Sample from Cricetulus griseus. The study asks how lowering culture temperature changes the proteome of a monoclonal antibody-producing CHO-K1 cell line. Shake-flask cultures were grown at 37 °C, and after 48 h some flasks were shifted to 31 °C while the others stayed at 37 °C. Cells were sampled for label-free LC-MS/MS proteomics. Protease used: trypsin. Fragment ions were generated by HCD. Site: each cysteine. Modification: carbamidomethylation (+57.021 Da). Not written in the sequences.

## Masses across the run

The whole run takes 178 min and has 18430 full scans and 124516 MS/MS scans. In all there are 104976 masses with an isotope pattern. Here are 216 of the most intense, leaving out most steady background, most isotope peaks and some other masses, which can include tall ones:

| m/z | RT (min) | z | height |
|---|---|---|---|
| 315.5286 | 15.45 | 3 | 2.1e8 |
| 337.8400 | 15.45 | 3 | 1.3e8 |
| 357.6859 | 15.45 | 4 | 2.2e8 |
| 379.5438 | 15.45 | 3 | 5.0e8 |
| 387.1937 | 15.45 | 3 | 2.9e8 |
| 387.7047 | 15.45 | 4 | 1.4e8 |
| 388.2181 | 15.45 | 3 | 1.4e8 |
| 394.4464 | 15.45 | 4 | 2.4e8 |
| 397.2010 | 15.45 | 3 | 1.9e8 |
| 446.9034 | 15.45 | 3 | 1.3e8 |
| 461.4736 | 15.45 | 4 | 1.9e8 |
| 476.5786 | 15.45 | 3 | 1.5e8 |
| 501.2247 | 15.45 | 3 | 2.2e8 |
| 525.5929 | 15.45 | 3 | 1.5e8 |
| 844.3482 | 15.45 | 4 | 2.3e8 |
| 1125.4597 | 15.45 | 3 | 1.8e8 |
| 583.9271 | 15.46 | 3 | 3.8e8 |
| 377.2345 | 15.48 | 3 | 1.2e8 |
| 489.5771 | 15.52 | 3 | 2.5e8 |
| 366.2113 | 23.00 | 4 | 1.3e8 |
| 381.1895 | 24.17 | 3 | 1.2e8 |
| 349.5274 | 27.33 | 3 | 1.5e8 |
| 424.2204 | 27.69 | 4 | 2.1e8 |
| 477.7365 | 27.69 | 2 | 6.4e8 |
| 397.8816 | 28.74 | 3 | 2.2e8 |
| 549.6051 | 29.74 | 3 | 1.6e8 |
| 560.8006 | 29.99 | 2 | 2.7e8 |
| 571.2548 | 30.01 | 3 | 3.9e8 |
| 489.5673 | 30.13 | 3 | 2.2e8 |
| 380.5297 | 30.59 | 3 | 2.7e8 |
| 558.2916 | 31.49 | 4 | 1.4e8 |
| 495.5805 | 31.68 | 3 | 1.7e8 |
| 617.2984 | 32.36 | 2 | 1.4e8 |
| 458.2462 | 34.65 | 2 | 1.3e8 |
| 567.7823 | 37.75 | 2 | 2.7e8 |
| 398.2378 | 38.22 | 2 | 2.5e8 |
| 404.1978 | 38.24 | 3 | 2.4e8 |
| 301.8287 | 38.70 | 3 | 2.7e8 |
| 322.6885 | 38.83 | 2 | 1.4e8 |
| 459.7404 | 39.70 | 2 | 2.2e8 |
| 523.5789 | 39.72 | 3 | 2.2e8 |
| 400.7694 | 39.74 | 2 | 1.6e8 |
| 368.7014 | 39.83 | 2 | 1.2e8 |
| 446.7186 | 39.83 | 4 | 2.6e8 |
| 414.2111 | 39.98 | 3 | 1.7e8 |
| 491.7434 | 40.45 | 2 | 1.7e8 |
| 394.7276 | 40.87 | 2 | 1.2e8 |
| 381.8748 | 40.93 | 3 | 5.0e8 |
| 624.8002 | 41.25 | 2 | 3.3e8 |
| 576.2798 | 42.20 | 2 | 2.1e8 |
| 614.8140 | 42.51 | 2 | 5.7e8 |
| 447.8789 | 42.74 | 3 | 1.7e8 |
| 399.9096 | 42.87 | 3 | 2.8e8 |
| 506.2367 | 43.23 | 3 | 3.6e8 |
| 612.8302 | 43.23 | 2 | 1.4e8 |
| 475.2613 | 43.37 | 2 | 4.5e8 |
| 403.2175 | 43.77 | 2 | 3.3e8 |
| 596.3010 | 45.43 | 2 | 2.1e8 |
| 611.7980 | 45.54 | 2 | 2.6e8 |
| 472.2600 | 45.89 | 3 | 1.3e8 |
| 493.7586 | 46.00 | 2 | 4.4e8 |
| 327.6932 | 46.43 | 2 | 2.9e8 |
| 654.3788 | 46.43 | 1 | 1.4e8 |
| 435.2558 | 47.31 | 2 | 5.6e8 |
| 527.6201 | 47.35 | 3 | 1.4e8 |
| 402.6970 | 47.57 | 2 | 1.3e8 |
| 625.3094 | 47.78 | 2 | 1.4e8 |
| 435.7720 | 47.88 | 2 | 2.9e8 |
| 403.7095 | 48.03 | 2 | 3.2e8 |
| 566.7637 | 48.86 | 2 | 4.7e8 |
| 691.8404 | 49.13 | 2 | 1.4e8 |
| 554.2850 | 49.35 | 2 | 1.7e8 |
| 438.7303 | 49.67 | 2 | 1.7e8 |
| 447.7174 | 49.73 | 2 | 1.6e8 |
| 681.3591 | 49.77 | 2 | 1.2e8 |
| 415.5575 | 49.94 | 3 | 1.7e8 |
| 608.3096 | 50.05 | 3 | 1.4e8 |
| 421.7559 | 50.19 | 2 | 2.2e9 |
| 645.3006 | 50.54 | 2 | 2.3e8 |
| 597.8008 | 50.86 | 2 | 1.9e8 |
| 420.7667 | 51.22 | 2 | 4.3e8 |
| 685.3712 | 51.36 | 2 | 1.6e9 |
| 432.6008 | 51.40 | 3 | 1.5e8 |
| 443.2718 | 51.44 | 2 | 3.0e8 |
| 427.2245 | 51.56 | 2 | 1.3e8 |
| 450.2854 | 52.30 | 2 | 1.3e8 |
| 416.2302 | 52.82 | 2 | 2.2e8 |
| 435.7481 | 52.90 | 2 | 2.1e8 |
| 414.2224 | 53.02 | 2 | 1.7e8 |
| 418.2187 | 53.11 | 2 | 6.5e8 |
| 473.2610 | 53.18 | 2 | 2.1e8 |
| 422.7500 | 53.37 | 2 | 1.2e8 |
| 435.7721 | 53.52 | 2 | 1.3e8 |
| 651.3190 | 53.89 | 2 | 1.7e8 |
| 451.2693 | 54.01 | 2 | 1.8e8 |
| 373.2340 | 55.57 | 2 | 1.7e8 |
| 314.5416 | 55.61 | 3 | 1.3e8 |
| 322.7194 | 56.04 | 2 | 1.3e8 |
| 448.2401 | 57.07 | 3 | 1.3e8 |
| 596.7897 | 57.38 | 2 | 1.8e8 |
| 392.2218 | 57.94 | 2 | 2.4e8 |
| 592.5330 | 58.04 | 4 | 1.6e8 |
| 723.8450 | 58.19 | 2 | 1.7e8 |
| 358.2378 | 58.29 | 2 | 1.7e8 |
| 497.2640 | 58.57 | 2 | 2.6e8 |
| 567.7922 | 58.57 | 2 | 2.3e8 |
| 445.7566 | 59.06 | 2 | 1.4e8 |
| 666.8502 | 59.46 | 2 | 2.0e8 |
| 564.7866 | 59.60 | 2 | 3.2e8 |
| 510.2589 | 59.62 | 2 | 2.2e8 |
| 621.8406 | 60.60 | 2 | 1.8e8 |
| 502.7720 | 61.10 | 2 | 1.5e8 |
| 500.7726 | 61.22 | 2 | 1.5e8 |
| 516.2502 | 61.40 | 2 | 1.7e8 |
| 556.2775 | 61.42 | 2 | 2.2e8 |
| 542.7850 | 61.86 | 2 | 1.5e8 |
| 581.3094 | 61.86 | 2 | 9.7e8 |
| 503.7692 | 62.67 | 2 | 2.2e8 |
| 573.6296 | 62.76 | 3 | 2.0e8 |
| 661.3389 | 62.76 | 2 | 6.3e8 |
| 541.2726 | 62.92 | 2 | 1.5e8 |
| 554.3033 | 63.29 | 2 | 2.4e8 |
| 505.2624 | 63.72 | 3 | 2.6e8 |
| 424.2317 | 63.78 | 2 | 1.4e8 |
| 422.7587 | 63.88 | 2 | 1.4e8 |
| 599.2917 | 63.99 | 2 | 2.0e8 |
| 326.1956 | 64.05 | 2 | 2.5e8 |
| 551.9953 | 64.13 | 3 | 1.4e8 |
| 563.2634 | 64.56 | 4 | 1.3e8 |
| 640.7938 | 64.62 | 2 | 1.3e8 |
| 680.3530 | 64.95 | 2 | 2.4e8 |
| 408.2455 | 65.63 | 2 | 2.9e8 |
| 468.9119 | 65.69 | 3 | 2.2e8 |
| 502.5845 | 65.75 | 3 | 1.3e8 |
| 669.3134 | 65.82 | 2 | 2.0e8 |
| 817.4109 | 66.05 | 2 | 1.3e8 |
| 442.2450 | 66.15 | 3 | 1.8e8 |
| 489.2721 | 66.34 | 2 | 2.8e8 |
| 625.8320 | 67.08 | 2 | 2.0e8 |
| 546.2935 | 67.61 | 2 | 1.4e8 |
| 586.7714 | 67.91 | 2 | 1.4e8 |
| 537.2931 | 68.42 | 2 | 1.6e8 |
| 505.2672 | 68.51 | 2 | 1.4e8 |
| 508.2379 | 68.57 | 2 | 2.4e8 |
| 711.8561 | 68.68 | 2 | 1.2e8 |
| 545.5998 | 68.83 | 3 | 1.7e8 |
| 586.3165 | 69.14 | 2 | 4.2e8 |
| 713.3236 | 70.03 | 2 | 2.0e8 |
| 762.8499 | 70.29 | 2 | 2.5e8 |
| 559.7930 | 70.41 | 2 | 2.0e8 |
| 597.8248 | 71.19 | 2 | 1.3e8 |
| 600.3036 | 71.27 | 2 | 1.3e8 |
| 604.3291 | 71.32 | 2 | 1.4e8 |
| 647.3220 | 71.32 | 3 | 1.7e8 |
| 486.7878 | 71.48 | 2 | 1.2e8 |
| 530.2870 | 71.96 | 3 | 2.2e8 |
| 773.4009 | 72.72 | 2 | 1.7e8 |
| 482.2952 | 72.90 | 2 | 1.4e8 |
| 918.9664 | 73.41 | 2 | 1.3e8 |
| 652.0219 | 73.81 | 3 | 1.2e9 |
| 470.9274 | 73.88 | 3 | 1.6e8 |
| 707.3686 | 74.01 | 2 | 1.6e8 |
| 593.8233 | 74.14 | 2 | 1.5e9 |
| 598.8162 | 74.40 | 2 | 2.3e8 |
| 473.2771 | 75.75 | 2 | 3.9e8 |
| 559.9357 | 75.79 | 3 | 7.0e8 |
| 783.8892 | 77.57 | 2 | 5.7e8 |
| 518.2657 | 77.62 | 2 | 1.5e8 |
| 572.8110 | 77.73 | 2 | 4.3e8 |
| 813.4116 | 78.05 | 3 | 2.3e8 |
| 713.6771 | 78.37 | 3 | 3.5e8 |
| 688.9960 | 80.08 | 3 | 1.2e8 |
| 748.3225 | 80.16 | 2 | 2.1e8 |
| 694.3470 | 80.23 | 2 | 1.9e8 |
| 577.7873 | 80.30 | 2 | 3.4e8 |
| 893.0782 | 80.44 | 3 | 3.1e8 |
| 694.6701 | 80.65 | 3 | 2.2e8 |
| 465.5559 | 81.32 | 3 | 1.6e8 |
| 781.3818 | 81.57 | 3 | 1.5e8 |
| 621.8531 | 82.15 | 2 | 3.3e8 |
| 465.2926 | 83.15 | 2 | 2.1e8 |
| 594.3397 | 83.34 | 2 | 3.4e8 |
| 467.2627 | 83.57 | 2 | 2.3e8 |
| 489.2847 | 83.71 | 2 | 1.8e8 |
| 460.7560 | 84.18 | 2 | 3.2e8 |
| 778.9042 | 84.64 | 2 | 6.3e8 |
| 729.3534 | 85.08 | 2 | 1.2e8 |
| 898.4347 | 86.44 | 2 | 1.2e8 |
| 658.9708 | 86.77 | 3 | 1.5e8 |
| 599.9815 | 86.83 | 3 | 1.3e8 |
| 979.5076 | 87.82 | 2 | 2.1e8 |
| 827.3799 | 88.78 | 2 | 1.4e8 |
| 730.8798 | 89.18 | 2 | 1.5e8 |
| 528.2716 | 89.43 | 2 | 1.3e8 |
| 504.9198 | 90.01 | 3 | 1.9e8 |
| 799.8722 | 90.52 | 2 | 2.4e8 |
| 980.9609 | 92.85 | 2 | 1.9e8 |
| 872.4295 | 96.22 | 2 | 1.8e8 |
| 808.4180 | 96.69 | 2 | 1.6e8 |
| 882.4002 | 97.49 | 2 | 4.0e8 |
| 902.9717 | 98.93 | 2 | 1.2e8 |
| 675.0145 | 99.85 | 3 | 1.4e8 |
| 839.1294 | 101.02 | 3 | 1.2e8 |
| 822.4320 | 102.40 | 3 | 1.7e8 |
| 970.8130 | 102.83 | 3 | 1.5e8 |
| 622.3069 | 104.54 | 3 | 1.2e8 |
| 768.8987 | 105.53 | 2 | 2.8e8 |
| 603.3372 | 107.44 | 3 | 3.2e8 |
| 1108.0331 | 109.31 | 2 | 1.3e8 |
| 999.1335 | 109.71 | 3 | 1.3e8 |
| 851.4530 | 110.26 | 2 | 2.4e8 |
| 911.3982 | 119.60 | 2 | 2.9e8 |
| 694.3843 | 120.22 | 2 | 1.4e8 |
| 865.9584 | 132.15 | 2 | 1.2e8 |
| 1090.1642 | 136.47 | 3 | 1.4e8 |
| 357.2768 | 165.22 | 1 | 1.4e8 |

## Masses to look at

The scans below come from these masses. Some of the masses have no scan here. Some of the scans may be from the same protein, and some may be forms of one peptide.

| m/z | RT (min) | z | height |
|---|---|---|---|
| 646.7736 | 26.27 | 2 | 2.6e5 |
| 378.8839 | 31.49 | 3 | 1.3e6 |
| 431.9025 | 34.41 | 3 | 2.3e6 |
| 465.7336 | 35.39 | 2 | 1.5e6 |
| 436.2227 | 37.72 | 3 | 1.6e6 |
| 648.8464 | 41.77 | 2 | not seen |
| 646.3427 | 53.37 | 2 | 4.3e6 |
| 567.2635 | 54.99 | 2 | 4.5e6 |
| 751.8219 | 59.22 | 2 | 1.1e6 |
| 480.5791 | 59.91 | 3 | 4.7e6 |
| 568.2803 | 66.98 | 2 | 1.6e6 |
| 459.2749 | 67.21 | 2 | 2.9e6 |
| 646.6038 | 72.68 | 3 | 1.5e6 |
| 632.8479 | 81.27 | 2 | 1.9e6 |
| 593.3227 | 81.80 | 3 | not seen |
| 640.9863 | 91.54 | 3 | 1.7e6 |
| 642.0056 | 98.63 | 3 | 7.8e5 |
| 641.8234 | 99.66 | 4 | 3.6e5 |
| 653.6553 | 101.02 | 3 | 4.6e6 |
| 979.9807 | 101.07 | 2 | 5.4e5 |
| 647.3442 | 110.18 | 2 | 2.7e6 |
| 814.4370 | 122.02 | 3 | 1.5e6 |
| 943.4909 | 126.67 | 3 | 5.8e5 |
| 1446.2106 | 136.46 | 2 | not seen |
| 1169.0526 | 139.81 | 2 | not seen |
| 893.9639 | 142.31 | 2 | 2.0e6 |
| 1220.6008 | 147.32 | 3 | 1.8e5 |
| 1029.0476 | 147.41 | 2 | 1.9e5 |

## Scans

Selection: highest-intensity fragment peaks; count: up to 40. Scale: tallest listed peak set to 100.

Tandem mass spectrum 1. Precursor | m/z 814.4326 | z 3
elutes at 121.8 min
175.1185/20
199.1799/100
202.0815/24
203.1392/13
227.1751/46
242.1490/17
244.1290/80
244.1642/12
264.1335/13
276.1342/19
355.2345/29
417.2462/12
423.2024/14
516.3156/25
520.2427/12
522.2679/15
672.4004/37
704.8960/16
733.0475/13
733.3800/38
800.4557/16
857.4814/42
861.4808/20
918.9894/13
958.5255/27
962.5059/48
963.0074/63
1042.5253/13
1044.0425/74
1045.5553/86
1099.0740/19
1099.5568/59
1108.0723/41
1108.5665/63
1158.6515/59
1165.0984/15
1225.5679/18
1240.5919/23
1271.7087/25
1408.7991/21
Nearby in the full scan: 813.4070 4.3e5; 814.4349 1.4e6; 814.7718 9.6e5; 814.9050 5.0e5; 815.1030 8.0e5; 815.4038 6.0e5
Putative peptide: LLQYSDALEHLLSTGQGVVLER
Estimated probability: 0.99
Peak identities:
- 199.1799: a2
- 1045.5553: y10
- 1044.0425: y19^2
- 963.0074: y18^2 iso1
- 1108.5665: y20^2 iso1
- 1099.5568: y20-NH3^2
- 1158.6515: y11
- 962.5059: y18^2
- 227.1751: b2
- 857.4814: y8
- 1108.0723: y20^2
- 733.3800: b13-H2O^2
- 672.4004: y6
- 355.2345: b3
- 958.5255: y9
- 516.3156: y4
- 1271.7087: y12
- 1408.7991: y13
- 861.4808: y16^2
- 175.1185: y1
- 1099.0740: y20-H2O^2
- 242.1490: int LQ
- 800.4557: y7
- 704.8960: y13^2
- 918.9894: y17^2
- 417.2462: y3

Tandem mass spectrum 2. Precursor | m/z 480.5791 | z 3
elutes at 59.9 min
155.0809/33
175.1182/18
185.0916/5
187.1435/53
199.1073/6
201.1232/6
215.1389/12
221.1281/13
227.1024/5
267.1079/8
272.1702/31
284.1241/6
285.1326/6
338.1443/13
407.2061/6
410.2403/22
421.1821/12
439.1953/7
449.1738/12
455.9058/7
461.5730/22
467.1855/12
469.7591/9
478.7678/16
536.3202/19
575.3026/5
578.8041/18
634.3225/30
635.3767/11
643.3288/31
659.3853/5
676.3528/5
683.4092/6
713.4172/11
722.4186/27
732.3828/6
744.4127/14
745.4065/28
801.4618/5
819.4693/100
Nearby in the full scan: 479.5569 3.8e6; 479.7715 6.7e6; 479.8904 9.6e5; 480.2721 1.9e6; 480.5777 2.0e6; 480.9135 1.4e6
Putative peptide: GPEAEHPSVTLFR
Estimated probability: 0.99
Peak identities:
- 819.4693: y7
- 187.1435: int TL-CO
- 155.0809: b2
- 643.3288: y11^2
- 634.3225: y11-H2O^2
- 722.4186: y6
- 410.2403: y7^2
- 461.5730: y12^3
- 536.3202: y4
- 175.1182: y1
- 578.8041: y10^2
- 478.7678: y8^2
- 338.1443: int AEH
- 215.1389: int TL
- 467.1855: int EAEH
- 469.7591: y8-H2O^2
- 267.1079: int EH
- 284.1241: b3
- 201.1232: int VT
- 199.1073: int PE-CO
- 801.4618: y7-H2O
- 185.0916: int PS
- 227.1024: int PE

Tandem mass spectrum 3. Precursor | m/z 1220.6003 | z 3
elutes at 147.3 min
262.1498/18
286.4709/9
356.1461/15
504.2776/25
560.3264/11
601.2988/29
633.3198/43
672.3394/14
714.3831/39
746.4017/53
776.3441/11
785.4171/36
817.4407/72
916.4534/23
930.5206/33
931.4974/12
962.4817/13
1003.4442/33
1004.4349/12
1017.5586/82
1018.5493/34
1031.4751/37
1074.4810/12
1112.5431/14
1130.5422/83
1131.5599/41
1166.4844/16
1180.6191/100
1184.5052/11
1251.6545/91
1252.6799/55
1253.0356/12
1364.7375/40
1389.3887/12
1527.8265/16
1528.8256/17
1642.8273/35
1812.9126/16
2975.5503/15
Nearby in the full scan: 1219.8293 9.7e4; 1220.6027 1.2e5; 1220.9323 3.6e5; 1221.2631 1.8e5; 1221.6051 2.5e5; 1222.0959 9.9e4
Putative peptide: MGELGLLAMDVPEEFSGAGLDYLAYSIALEEISR
Estimated probability: 0.99
Peak identities:
- 1180.6191: y10
- 1251.6545: y11
- 1130.5422: b11
- 1017.5586: y9
- 817.4407: y7
- 746.4017: y6
- 633.3198: y5
- 1364.7375: y12
- 714.3831: b7
- 1031.4751: b10
- 785.4171: b8
- 1642.8273: y14
- 930.5206: y8
- 601.2988: b6
- 504.2776: y4
- 916.4534: b9
- 262.1498: y2
- 1812.9126: y16
- 356.1461: int PEE
- 1112.5431: b11-H2O
- 962.4817: y18-NH3^2

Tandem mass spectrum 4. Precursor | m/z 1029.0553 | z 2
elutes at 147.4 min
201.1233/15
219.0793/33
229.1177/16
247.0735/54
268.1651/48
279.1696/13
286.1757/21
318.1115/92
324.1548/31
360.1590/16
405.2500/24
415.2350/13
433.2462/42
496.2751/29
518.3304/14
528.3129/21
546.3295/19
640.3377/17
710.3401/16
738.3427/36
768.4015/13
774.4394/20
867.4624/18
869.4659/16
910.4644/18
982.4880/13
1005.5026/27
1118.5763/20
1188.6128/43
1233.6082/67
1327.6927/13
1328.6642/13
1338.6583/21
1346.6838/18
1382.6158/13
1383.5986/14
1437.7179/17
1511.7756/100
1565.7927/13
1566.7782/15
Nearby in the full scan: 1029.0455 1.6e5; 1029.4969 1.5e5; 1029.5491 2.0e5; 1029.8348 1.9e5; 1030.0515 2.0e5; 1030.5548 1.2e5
Putative peptide: ATLFLPPEPGPYPGILDLF
Estimated probability: 0.90
Peak identities:
- 1511.7756: y14
- 268.1651: b3-H2O
- 1188.6128: y11
- 433.2462: b4
- 324.1548: int PPE
- 496.2751: int PGILD
- 405.2500: a4
- 286.1757: b3
- 528.3129: b5-H2O
- 774.4394: y7
- 546.3295: b5
- 1437.7179: b14
- 869.4659: b8
- 518.3304: a5
- 279.1696: y2
- 415.2350: b4-H2O

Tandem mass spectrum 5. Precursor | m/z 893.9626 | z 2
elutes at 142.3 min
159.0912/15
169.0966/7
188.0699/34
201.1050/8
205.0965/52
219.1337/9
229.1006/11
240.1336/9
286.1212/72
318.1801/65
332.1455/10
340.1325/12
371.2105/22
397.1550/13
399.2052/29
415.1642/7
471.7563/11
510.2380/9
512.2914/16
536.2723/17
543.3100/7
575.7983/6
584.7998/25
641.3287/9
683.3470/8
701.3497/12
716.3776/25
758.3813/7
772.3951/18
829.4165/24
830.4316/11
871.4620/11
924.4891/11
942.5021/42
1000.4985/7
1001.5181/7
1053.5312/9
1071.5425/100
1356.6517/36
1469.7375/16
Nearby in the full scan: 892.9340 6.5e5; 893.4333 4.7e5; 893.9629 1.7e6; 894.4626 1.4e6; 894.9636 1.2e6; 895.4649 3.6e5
Putative peptide: APALGGSFAGIEPMGLLW
Estimated probability: 0.95
Peak identities:
- 1071.5425: b12
- 286.1212: int PMG
- 318.1801: y2
- 205.0965: y1
- 942.5021: b11
- 1356.6517: b15
- 399.2052: int PMGL
- 716.3776: y6
- 829.4165: b10
- 772.3951: b9
- 512.2914: int PMGLL
- 1469.7375: b16
- 159.0912: W immonium
- 229.1006: int PM
- 924.4891: b11-H2O
- 1053.5312: b12-H2O
- 240.1336: b3
- 201.1050: int PM-CO
- 683.3470: b8-H2O
- 169.0966: b2
- 415.1642: int EPMG

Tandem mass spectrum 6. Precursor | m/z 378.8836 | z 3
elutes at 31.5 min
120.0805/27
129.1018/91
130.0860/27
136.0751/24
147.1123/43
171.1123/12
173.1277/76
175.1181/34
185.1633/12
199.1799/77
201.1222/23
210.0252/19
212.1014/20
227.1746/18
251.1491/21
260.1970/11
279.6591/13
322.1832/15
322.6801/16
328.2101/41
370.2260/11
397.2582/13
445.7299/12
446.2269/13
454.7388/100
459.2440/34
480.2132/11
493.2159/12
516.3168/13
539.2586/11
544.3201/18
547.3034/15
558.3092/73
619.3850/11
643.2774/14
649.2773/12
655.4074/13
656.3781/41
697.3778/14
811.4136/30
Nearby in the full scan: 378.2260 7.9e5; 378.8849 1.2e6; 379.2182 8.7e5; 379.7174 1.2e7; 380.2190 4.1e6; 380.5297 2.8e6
Putative peptide: ILPNYHHLK
Estimated probability: 0.99
Peak identities:
- 454.7388: y7^2
- 129.1018: y1-H2O
- 199.1799: a2
- 147.1123: y1
- 811.4136: y6
- 130.0860: y1-NH3
- 136.0751: Y immonium
- 227.1746: b2
- 697.3778: y5
- 446.2269: y7-NH3^2
- 397.2582: y3
- 649.2773: int PNYHH
- 260.1970: y2

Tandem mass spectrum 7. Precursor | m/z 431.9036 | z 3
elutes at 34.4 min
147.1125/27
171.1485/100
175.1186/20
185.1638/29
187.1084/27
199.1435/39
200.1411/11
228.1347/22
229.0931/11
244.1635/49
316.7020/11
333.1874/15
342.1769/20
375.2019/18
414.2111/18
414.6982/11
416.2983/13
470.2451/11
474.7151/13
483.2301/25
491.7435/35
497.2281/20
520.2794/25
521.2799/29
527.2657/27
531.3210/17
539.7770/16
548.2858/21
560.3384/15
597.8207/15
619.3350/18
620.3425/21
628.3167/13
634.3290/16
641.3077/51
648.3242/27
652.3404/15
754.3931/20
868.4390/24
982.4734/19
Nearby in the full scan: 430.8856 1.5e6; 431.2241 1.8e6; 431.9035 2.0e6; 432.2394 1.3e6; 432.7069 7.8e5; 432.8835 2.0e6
Putative peptide: VVINNLNGHTGR
Estimated probability: 0.99
Peak identities:
- 171.1485: a2
- 641.3077: y6
- 199.1435: b2
- 491.7435: y9^2
- 527.2657: y5
- 483.2301: y9-NH3^2
- 868.4390: y8
- 228.1347: int IN
- 548.2858: y10^2
- 754.3931: y7
- 175.1186: y1
- 342.1769: int INN
- 982.4734: y9
- 539.7770: y10-NH3^2
- 333.1874: y3
- 597.8207: y11^2
- 470.2451: y4
- 229.0931: int NN

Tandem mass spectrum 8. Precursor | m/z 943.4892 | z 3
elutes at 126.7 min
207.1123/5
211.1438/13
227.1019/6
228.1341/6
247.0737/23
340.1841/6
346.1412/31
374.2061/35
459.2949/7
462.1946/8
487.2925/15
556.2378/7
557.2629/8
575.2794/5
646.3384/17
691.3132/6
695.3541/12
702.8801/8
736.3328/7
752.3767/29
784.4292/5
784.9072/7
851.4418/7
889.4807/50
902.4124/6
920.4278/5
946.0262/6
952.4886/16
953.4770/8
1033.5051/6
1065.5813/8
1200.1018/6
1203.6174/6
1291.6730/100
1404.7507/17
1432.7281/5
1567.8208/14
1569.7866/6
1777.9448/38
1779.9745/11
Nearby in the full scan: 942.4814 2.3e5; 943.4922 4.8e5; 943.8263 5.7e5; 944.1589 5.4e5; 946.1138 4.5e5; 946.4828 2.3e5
Putative peptide: MDVLNYTTIPIYLPEITVGPHQGTR
Estimated probability: 0.99
Peak identities:
- 1291.6730: y12
- 889.4807: y16^2
- 1777.9448: y16
- 374.2061: int PIY
- 346.1412: b3
- 752.3767: y7
- 247.0737: b2
- 646.3384: y12^2
- 1404.7507: y13
- 952.4886: y9
- 487.2925: int IPIY
- 1567.8208: y14
- 211.1438: int IP
- 695.3541: y6
- 1065.5813: y10
- 702.8801: y13^2
- 851.4418: y8
- 556.2378: b5-NH3
- 736.3328: b6
- 1033.5051: b9-H2O
- 228.1341: int LN
- 227.1019: int PE
- 946.0262: y17^2
- 340.1841: int LPE
- 920.4278: b8-H2O

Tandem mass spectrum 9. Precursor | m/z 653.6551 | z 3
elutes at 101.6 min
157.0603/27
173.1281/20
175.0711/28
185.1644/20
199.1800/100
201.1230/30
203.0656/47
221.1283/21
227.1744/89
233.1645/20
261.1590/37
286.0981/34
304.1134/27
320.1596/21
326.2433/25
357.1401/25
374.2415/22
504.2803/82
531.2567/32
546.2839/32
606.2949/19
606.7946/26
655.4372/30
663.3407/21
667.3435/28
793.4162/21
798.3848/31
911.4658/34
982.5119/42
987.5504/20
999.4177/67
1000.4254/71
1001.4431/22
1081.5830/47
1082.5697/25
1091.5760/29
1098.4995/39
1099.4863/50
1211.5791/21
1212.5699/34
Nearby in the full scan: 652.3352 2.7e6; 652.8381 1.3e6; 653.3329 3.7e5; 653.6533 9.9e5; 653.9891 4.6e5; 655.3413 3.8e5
Putative peptide: SDTAFLLLVGQDDHNWK
Estimated probability: 0.90
Peak identities:
- 1000.4254: y8 iso1
- 999.4177: y8
- 203.0656: b2
- 1098.4995: y9
- 286.0981: b3-H2O
- 175.0711: a2
- 304.1134: b3
- 606.7946: y10^2 iso1
- 326.2433: int LLV
- 357.1401: b4-H2O
- 374.2415: int FLL
- 1211.5791: y10
- 320.1596: int TAF
- 606.2949: y10^2

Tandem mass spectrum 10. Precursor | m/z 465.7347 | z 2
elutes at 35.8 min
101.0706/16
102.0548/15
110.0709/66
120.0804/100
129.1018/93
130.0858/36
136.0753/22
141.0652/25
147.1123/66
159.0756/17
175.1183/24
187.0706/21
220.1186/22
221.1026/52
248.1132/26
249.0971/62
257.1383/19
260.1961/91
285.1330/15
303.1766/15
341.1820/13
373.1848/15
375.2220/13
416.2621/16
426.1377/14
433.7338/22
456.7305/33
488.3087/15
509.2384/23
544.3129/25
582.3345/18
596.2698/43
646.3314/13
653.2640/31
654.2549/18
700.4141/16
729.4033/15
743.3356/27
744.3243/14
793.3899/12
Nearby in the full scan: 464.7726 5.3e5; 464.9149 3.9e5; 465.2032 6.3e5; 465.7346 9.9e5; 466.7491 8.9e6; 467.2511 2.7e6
Putative peptide: HFM[+15.9949]APGVR
Estimated probability: 0.60
Next best: QHFEEIK (prob. 0.05)
The evidence is split between these peptides.
Peak identities (top candidate):
- 120.0804: F immonium
- 110.0709: H immonium
- 456.7305: precursor-H2O^2
- 175.1183: y1
- 433.7338: precursor-CH4SO^2
- 257.1383: a2
- 582.3345: y6-CH4SO
- 729.4033: y7-CH4SO
- 285.1330: b2
- 646.3314: y6
- 793.3899: y7

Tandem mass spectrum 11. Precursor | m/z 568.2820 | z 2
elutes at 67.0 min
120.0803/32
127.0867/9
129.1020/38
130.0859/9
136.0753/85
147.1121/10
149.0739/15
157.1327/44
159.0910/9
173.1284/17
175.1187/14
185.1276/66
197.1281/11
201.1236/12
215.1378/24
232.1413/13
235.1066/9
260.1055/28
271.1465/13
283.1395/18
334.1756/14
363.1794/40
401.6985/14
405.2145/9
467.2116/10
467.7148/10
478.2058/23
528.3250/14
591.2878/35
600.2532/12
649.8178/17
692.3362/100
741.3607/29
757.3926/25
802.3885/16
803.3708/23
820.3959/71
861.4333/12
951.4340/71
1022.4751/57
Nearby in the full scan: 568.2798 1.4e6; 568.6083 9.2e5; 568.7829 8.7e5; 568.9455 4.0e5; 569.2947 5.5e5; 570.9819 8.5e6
Putative peptide: IAMQTLDMGR
Estimated probability: 0.99
Peak identities:
- 692.3362: y6
- 951.4340: y8
- 820.3959: y7
- 185.1276: b2
- 1022.4751: y9
- 157.1327: a2
- 363.1794: y3
- 591.2878: y5
- 260.1055: int MQ
- 215.1378: int TL
- 478.2058: y4
- 803.3708: y7-NH3
- 802.3885: y7-H2O
- 401.6985: y7-H2O^2
- 175.1187: y1
- 232.1413: y2
- 197.1281: int TL-H2O
- 467.7148: y8-H2O^2 iso1
- 467.2116: y8-H2O^2

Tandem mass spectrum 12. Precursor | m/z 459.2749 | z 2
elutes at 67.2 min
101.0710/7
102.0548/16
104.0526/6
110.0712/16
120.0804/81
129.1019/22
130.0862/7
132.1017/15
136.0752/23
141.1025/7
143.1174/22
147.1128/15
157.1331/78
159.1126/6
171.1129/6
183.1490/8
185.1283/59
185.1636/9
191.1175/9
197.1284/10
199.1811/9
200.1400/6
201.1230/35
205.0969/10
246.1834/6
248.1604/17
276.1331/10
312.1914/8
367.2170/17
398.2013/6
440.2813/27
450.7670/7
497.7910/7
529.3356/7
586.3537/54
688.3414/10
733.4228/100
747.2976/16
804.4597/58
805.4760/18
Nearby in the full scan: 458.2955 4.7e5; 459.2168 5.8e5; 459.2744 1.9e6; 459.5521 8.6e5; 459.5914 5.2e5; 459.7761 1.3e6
Putative peptide: IAFGAPLTK
Estimated probability: 0.99
Peak identities:
- 733.4228: y7
- 120.0804: F immonium
- 157.1331: a2
- 185.1283: b2
- 804.4597: y8
- 586.3537: y6
- 440.2813: y4-H2O
- 129.1019: y1-H2O
- 248.1604: y2
- 367.2170: y7^2
- 147.1128: y1
- 276.1331: int AFG
- 205.0969: int FG
- 312.1914: int PLT
- 529.3356: y5
- 130.0862: y1-NH3
- 450.7670: precursor-NH3^2

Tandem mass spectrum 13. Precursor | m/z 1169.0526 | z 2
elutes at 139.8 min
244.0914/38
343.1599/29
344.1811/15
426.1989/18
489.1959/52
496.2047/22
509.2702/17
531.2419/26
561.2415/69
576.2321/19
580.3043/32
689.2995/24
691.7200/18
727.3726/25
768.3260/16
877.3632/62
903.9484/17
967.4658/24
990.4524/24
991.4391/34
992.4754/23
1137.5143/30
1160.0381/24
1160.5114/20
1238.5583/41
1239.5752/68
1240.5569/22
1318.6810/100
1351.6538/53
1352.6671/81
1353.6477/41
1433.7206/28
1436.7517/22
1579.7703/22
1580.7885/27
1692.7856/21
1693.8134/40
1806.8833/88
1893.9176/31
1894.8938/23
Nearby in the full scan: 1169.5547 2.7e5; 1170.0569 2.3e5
Putative peptide: QDVTSPEFDPFFSLFAFTNK
Estimated probability: 0.99
Peak identities:
- 1318.6810: y11
- 1806.8833: y15
- 489.1959: int PEFD
- 244.0914: b2
- 580.3043: y5
- 1893.9176: y16
- 343.1599: b3
- 1433.7206: y12
- 1580.7885: y13
- 531.2419: b5
- 727.3726: y6
- 1160.0381: precursor-H2O^2
- 1692.7856: y14-NH3
- 426.1989: b4-H2O
- 903.9484: y15^2
- 509.2702: y4

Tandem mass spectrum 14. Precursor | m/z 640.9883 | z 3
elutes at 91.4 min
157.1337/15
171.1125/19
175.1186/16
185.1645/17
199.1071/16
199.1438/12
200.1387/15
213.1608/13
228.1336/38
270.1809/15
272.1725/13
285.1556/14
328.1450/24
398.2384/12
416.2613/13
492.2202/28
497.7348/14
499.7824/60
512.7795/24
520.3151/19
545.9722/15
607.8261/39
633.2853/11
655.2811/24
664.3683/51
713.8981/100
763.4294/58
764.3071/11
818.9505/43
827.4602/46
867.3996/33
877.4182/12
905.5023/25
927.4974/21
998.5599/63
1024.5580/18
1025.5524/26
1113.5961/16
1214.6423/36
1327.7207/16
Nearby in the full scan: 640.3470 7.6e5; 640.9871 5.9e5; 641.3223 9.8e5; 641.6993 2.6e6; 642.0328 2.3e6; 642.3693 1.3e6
Putative peptide: PEAGHYIEPPYFPLYK
Estimated probability: 0.65
Peak identities:
- 492.2202: b5
- 328.1450: b6^2
- 512.7795: y8^2
- 655.2811: b6
- 927.4974: y7
- 520.3151: y4
- 1024.5580: y8
- 199.1071: a2
- 497.7348: b9^2

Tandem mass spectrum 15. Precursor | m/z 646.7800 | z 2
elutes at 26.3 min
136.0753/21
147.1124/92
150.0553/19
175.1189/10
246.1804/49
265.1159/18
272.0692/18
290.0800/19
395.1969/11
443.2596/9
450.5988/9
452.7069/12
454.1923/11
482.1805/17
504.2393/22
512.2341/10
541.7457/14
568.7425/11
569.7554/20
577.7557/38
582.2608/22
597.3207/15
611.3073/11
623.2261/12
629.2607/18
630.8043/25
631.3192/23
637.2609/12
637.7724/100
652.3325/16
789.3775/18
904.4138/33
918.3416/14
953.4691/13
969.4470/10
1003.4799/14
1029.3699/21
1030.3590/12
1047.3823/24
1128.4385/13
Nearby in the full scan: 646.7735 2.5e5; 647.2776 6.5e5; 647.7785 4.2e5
Putative peptide: ECVDHYNEVK
Estimated probability: 0.99
Peak identities:
- 637.7724: precursor-H2O^2
- 147.1124: y1
- 246.1804: y2
- 904.4138: y7
- 1047.3823: b8
- 582.2608: y9^2
- 136.0753: Y immonium
- 1029.3699: b8-H2O
- 290.0800: b2
- 272.0692: b2-H2O
- 652.3325: y5
- 1003.4799: y8
- 918.3416: b7
- 1128.4385: b9-H2O
- 1030.3590: b8-NH3
- 452.7069: y7^2
- 623.2261: b5-H2O
- 395.1969: y6^2

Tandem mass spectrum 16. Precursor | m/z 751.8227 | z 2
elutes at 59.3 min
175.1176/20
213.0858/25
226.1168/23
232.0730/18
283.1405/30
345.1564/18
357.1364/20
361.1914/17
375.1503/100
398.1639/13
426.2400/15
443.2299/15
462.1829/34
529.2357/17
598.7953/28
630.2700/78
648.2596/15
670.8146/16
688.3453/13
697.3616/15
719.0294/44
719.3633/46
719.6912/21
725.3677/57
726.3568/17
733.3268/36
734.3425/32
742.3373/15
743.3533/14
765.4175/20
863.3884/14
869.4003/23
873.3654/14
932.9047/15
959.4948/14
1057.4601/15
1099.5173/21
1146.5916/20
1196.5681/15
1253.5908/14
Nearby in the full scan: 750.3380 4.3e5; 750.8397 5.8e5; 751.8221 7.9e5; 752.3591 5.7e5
Putative peptide: CALTDSPQPASPDGS
Estimated probability: 0.99
Peak identities:
- 375.1503: y4
- 630.2700: y7
- 462.1829: y5
- 357.1364: y4-H2O
- 232.0730: b2
- 345.1564: b3
- 648.2596: b6
- 1057.4601: y11
- 873.3654: b8

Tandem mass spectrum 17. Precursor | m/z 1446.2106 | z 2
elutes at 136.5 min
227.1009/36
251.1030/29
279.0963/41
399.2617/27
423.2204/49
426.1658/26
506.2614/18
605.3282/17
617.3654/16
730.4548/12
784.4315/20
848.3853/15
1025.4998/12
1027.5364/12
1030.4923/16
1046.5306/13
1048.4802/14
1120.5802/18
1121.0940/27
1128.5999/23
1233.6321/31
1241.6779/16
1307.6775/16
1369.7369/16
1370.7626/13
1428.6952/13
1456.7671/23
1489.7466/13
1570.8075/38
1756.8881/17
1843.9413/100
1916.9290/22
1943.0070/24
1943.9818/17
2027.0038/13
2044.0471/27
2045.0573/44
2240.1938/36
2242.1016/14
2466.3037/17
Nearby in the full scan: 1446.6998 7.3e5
Putative peptide: LVQYLLMNPTNDGGQWDMLVN[+0.9840]IVEK
Estimated probability: 0.20
Next best: LVQYLLMNPTNDGGQ[+0.9840]WDMLVNIVEK (prob. 0.10)
The site of the modification is ambiguous.
Peak identities (top candidate):
- 1916.9290: y17
- 617.3654: b5
- 1489.7466: y13
- 730.4548: b6

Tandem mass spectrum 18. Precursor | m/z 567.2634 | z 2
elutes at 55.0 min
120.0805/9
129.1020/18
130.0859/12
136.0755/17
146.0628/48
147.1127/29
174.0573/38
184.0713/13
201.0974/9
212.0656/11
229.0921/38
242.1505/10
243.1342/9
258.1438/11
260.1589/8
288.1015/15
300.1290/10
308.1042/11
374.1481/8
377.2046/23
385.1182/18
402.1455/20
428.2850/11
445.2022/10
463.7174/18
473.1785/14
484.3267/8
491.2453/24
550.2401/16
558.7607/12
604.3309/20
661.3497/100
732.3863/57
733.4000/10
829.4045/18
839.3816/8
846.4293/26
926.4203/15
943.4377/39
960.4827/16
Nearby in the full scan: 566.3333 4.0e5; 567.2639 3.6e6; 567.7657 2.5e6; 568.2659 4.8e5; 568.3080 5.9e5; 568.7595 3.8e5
Putative peptide: [+42.0106]-MNNAGLNTEK
Estimated probability: 0.99
Peak identities:
- 661.3497: y6
- 732.3863: y7
- 146.0628: a1
- 943.4377: y9-NH3
- 174.0573: b1
- 229.0921: int NN
- 147.1127: y1
- 846.4293: y8
- 491.2453: y4
- 377.2046: y3
- 604.3309: y5
- 402.1455: b3
- 129.1020: y1-H2O
- 829.4045: y8-NH3
- 385.1182: b3-NH3
- 960.4827: y9
- 288.1015: b2
- 473.1785: b4
- 558.7607: precursor-NH3^2
- 130.0859: y1-NH3
- 258.1438: y2-H2O
- 242.1505: int AGL
- 300.1290: int NNA
- 201.0974: int NN-CO
- 374.1481: a3

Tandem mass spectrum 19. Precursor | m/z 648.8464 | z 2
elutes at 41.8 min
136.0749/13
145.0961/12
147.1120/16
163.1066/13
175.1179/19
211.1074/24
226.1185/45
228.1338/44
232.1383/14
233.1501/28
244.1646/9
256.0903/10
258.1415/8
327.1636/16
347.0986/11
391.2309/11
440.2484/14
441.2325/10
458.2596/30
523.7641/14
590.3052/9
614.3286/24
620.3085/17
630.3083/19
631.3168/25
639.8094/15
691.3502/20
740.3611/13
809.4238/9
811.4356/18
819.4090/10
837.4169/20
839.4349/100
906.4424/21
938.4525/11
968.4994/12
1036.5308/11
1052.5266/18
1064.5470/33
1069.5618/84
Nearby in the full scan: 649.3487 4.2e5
Putative peptide: VQTERPQPQTL
Estimated probability: 0.99
Peak identities:
- 839.4349: b7
- 1069.5618: y9
- 226.1185: int PQ
- 228.1338: b2
- 1064.5470: b9
- 458.2596: y4
- 233.1501: y2
- 211.1074: b2-NH3
- 614.3286: b5
- 811.4356: a7
- 1052.5266: y9-NH3
- 327.1636: int PQT
- 440.2484: y4-H2O
- 441.2325: y4-NH3
- 590.3052: y10-H2O^2

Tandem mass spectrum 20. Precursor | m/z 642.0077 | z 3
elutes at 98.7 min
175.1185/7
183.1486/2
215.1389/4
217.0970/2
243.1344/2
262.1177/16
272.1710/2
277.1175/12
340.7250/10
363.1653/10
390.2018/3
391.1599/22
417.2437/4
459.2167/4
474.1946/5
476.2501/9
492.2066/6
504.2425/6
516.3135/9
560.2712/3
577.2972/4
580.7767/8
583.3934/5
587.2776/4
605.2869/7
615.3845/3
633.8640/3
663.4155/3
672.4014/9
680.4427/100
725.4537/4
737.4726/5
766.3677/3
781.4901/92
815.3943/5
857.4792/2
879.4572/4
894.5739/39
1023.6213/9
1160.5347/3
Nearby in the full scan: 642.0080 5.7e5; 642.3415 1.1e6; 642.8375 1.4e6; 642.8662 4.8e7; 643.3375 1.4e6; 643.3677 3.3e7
Compared with scan 1, the neutral mass is about 517.27 Da lighter. Shared peaks include that scan's y1, y3, y4, y6 and y8.
Putative peptide: SDALEHLLSTGQGVVLER
Estimated probability: 0.90
Peak identities:
- 672.4014: y6
- 516.3135: y4
- 175.1185: y1
- 879.4572: b8
- 417.2437: y3
- 766.3677: b7
- 615.3845: y5
- 857.4792: y8

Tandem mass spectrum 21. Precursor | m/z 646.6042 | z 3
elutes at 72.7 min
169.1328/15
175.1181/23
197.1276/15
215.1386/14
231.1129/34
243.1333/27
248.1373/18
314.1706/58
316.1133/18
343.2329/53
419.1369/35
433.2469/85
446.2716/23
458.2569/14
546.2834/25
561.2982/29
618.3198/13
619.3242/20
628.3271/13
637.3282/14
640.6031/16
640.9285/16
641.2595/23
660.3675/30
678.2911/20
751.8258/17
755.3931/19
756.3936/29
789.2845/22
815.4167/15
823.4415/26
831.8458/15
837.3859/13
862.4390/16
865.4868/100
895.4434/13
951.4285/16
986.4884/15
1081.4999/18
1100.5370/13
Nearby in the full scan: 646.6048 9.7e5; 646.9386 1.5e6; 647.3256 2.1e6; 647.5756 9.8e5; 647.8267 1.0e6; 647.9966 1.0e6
Putative peptide: QFCFNCGENWHDPVK
Estimated probability: 0.99
Peak identities:
- 343.2329: y3
- 419.1369: b3-NH3
- 641.2595: precursor-NH3^3 iso1
- 789.2845: b12-H2O^2
- 678.2911: y11^2
- 248.1373: a2
- 1081.4999: y9
- 751.8258: y12^2
- 640.6031: precursor-H2O^3
- 640.9285: precursor-NH3^3
- 831.8458: y13^2
- 458.2569: y4
- 895.4434: y7

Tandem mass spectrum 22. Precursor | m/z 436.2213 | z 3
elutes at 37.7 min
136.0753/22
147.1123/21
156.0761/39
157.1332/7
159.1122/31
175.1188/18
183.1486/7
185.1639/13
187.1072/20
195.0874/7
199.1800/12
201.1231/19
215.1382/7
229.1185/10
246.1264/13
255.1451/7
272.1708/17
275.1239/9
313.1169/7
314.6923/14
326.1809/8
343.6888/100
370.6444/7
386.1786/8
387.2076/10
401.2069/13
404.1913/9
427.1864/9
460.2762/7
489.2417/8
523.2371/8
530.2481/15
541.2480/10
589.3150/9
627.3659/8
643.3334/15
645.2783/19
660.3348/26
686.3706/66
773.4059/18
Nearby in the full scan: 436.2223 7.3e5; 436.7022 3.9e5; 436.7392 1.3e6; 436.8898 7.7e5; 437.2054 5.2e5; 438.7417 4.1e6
Putative peptide: LQGHEGPVYAVH
Estimated probability: 0.80
Peak identities:
- 156.0761: y1
- 136.0753: Y immonium
- 489.2417: y4
- 326.1809: y3
- 255.1451: y2

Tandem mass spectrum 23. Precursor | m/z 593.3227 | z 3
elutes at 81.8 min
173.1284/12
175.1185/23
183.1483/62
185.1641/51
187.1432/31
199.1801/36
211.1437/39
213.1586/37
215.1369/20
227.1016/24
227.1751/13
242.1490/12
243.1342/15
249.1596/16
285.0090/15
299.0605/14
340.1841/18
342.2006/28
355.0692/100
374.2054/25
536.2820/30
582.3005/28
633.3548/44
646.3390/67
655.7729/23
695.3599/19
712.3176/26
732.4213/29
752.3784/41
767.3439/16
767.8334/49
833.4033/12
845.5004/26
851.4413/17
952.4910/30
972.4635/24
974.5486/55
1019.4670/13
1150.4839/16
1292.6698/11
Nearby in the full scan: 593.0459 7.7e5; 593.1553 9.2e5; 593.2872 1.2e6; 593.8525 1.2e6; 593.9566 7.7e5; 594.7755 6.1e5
Relative to scan 8, this peptide measures about 1050.50 Da lighter. Recurring here: scan 8's y6, y7, y8, y9 and y12^2.
Putative peptide: PIYLPEITVGPHQGTR
Estimated probability: 0.99
Peak identities:
- 646.3390: y12^2
- 183.1483: a2
- 752.3784: y7
- 211.1437: b2
- 952.4910: y9
- 374.2054: b3
- 175.1185: y1
- 695.3599: y6
- 340.1841: int LPE
- 851.4413: y8

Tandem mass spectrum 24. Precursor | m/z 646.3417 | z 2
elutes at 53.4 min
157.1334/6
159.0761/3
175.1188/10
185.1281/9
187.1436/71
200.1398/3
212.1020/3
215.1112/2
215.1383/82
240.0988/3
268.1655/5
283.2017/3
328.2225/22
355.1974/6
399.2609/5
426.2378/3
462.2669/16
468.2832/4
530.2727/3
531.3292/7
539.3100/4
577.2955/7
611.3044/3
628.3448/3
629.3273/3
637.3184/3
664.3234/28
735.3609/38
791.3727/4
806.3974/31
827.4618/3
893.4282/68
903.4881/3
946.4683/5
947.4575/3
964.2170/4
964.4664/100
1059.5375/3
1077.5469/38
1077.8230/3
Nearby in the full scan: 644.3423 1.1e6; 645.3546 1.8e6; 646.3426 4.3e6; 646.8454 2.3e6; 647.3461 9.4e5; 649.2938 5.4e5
Putative peptide: TLIASAASDSTVR
Estimated probability: 0.99
Peak identities:
- 964.4664: y10
- 215.1383: b2
- 187.1436: a2
- 893.4282: y9
- 1077.5469: y11
- 735.3609: y7
- 806.3974: y8
- 664.3234: y6
- 328.2225: b3
- 462.2669: y4
- 175.1188: y1
- 185.1281: int IA
- 577.2955: y5
- 157.1334: int IA-CO
- 399.2609: b4
- 468.2832: b5-H2O
- 159.0761: int AS
- 1059.5375: y11-H2O
- 530.2727: y11-H2O^2

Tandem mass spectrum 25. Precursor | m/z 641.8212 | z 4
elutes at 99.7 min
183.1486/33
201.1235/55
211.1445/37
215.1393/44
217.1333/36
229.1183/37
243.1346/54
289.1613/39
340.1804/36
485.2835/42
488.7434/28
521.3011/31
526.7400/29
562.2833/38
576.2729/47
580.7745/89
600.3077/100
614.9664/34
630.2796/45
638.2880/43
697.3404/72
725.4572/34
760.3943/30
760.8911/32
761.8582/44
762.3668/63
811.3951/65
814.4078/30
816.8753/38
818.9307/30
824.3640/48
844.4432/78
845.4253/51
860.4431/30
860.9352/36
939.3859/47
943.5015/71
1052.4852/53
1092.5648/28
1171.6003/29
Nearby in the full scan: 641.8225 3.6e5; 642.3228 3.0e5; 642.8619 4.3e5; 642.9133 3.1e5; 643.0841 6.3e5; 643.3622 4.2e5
Putative peptide: RDVQTPFVVELEVLDGHEPDGGR
Estimated probability: 0.99
Peak identities:
- 600.3077: b5
- 844.4432: b7
- 697.3404: y13^2
- 943.5015: b8
- 811.3951: y15^2
- 762.3668: y14^2 iso1
- 201.1235: int VE-CO
- 243.1346: int EL
- 1052.4852: y10
- 824.3640: y8
- 576.2729: y11^2
- 939.3859: y9
- 630.2796: y6
- 215.1393: int EL-CO
- 761.8582: y14^2
- 289.1613: y3
- 229.1183: int VE
- 860.9352: y16^2
- 340.1804: b6-H2O^2
- 1171.6003: b10
- 526.7400: y10^2

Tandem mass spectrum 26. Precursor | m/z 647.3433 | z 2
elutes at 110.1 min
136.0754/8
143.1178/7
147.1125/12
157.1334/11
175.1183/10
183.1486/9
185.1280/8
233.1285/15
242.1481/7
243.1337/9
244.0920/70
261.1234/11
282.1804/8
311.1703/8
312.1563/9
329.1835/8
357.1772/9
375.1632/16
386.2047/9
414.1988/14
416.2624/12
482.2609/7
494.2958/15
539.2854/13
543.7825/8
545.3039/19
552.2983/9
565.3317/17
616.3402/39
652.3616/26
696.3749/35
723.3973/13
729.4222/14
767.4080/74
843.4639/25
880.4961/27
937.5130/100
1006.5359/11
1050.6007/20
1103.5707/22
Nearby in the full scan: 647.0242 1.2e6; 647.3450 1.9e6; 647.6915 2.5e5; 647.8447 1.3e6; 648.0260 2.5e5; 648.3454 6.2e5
Putative peptide: GGELGLAMASFLK
Estimated probability: 0.99
Peak identities:
- 937.5130: y9
- 767.4080: y7
- 244.0920: b3
- 696.3749: y6
- 880.4961: y8
- 1050.6007: y10
- 565.3317: y5
- 494.2958: y4
- 414.1988: b5
- 147.1125: y1
- 357.1772: b4
- 243.1337: int EL
- 386.2047: a5
- 329.1835: a4
- 242.1481: int GLA
Looks chimeric with: IAPLAEGALPYNLAELQR (3+), giving y1 175.1183, b2 185.1280, b3 282.1804, y3 416.2624, y4 545.3039, y5 616.3402, b7 652.3616, b8 723.3973, y6 729.4222, y7 843.4639, y8 1006.5359

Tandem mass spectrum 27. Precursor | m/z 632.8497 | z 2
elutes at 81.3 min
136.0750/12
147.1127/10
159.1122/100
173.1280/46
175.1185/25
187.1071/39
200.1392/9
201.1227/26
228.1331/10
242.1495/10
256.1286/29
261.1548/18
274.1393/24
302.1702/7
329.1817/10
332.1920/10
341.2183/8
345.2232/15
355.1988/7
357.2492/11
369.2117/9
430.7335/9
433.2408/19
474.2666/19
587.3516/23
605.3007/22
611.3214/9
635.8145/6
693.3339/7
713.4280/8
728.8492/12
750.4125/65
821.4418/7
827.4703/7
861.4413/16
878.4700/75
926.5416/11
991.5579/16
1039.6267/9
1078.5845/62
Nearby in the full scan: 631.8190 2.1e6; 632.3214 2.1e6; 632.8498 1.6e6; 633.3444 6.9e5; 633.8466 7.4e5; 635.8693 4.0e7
Putative peptide: SVSIQYLEAVR
Estimated probability: 0.90
Peak identities:
- 159.1122: a2
- 878.4700: y7
- 750.4125: y6
- 1078.5845: y9
- 173.1280: int SI-CO
- 187.1071: b2
- 256.1286: b3-H2O
- 201.1227: int SI
- 175.1185: y1
- 274.1393: b3
- 587.3516: y5
- 474.2666: y4
- 861.4413: y7-NH3
- 991.5579: y8
- 345.2232: y3
- 136.0750: Y immonium
- 242.1495: int IQ
- 329.1817: int SIQ
- 369.2117: b4-H2O
- 430.7335: y7-H2O^2

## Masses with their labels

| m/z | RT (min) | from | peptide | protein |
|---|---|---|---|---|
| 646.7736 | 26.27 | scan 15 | ECVDHYNEVK | NADH dehydrogenase [ubiquinone] 1 alpha subcomplex subunit 10, mitochondrial (G3H4S4) |
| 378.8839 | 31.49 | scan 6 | ILPNYHHLK | Dctn6 |
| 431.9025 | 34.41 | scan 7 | VVINNLNGHTGR | Elp2 |
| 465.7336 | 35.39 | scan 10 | HFM[+15.9949]APGVR (uncertain) | Acyl-coenzyme A thioesterase 1 (A0A8C2LJS3), if the peptide is right |
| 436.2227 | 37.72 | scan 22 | LQGHEGPVYAVH (uncertain) | Elp2, if the peptide is right |
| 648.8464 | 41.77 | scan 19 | VQTERPQPQTL | Dctn6 |
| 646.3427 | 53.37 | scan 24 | TLIASAASDSTVR | Elp2 |
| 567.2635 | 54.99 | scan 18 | [+42.0106]-MNNAGLNTEK | Bleomycin hydrolase (A0A8C2LWQ4) |
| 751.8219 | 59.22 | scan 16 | CALTDSPQPASPDGS | Elp2 |
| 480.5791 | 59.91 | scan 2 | GPEAEHPSVTLFR | N-acyl-aliphatic-L-amino acid amidohydrolase (G3H892) |
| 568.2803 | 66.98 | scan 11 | IAMQTLDMGR | Acads |
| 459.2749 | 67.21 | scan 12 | IAFGAPLTK | Acads |
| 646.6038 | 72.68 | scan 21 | QFCFNCGENWHDPVK | Arih1 |
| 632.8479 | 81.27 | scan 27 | SVSIQYLEAVR | N-acyl-aliphatic-L-amino acid amidohydrolase (G3H892) |
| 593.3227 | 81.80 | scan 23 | PIYLPEITVGPHQGTR | NADH dehydrogenase [ubiquinone] 1 alpha subcomplex subunit 10, mitochondrial (G3H4S4) |
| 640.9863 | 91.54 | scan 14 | PEAGHYIEPPYFPLYK (uncertain) | Acyl-coenzyme A thioesterase 1 (A0A8C2LJS3), if the peptide is right |
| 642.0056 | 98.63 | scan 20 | SDALEHLLSTGQGVVLER | NADH dehydrogenase [ubiquinone] 1 alpha subcomplex subunit 10, mitochondrial (G3H4S4) |
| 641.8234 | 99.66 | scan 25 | RDVQTPFVVELEVLDGHEPDGGR | Acyl-coenzyme A thioesterase 1 (A0A8C2LJS3) |
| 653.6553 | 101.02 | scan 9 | SDTAFLLLVGQDDHNWK | Acyl-coenzyme A thioesterase 1 (A0A8C2LJS3) |
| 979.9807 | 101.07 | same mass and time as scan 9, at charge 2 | SDTAFLLLVGQDDHNWK | Acyl-coenzyme A thioesterase 1 (A0A8C2LJS3) |
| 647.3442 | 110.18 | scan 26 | GGELGLAMASFLK | Acyl-coenzyme A thioesterase 1 (A0A8C2LJS3) |
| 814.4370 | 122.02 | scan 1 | LLQYSDALEHLLSTGQGVVLER | NADH dehydrogenase [ubiquinone] 1 alpha subcomplex subunit 10, mitochondrial (G3H4S4) |
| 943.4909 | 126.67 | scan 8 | MDVLNYTTIPIYLPEITVGPHQGTR | NADH dehydrogenase [ubiquinone] 1 alpha subcomplex subunit 10, mitochondrial (G3H4S4) |
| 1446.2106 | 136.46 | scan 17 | LVQYLLMNPTNDGGQWDMLVN[+0.9840]IVEK (only a guess) | Bleomycin hydrolase (A0A8C2LWQ4), if the peptide is right |
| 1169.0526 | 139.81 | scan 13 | QDVTSPEFDPFFSLFAFTNK | Elp2 |
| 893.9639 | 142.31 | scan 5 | APALGGSFAGIEPMGLLW | Acyl-coenzyme A thioesterase 1 (A0A8C2LJS3) |
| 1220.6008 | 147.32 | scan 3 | MGELGLLAMDVPEEFSGAGLDYLAYSIALEEISR | Acads |
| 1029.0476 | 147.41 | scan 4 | ATLFLPPEPGPYPGILDLF | Acyl-coenzyme A thioesterase 1 (A0A8C2LJS3) |

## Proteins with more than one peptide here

- Scans 1, 8, 15, 20 and 23: 5 peptides of NADH dehydrogenase [ubiquinone] 1 alpha subcomplex subunit 10, mitochondrial (I79_005285, G3H4S4). These scans cover residues 105-126, 147-156 and 267-291 of its 320 residues.
- Scans 2 and 27: 2 peptides of N-acyl-aliphatic-L-amino acid amidohydrolase (I79_006592, G3H892). These scans cover residues 5-17 and 116-126 of its 392 residues.
- Scans 3, 11 and 12: 3 peptides of Short-chain specific acyl-CoA dehydrogenase, mitochondrial (Acads, G3HI59). These scans cover residues 74-107, 263-272 and 298-306 of its 412 residues.
- Scans 4, 5, 9, 25 and 26: 5 peptides of Acyl-coenzyme A thioesterase 1 (LOC100772859, A0A8C2LJS3). These scans cover residues 108-125, 139-161, 189-207, 277-289 and 355-371 of its 455 residues. Scans 10 and 14 may belong here too.
- Scans 6 and 19: 2 peptides of Dynactin subunit 6 (Dctn6, G3H615). These scans cover residues 152-162 and 170-178 of its 190 residues.
- Scans 7, 13, 16 and 24: 4 peptides of Elongator complex protein 2 (Elp2, A0A8C2LN87). These scans cover residues 49-60, 128-140, 642-661 and 819-833 of its 833 residues. Scan 22 may belong here too.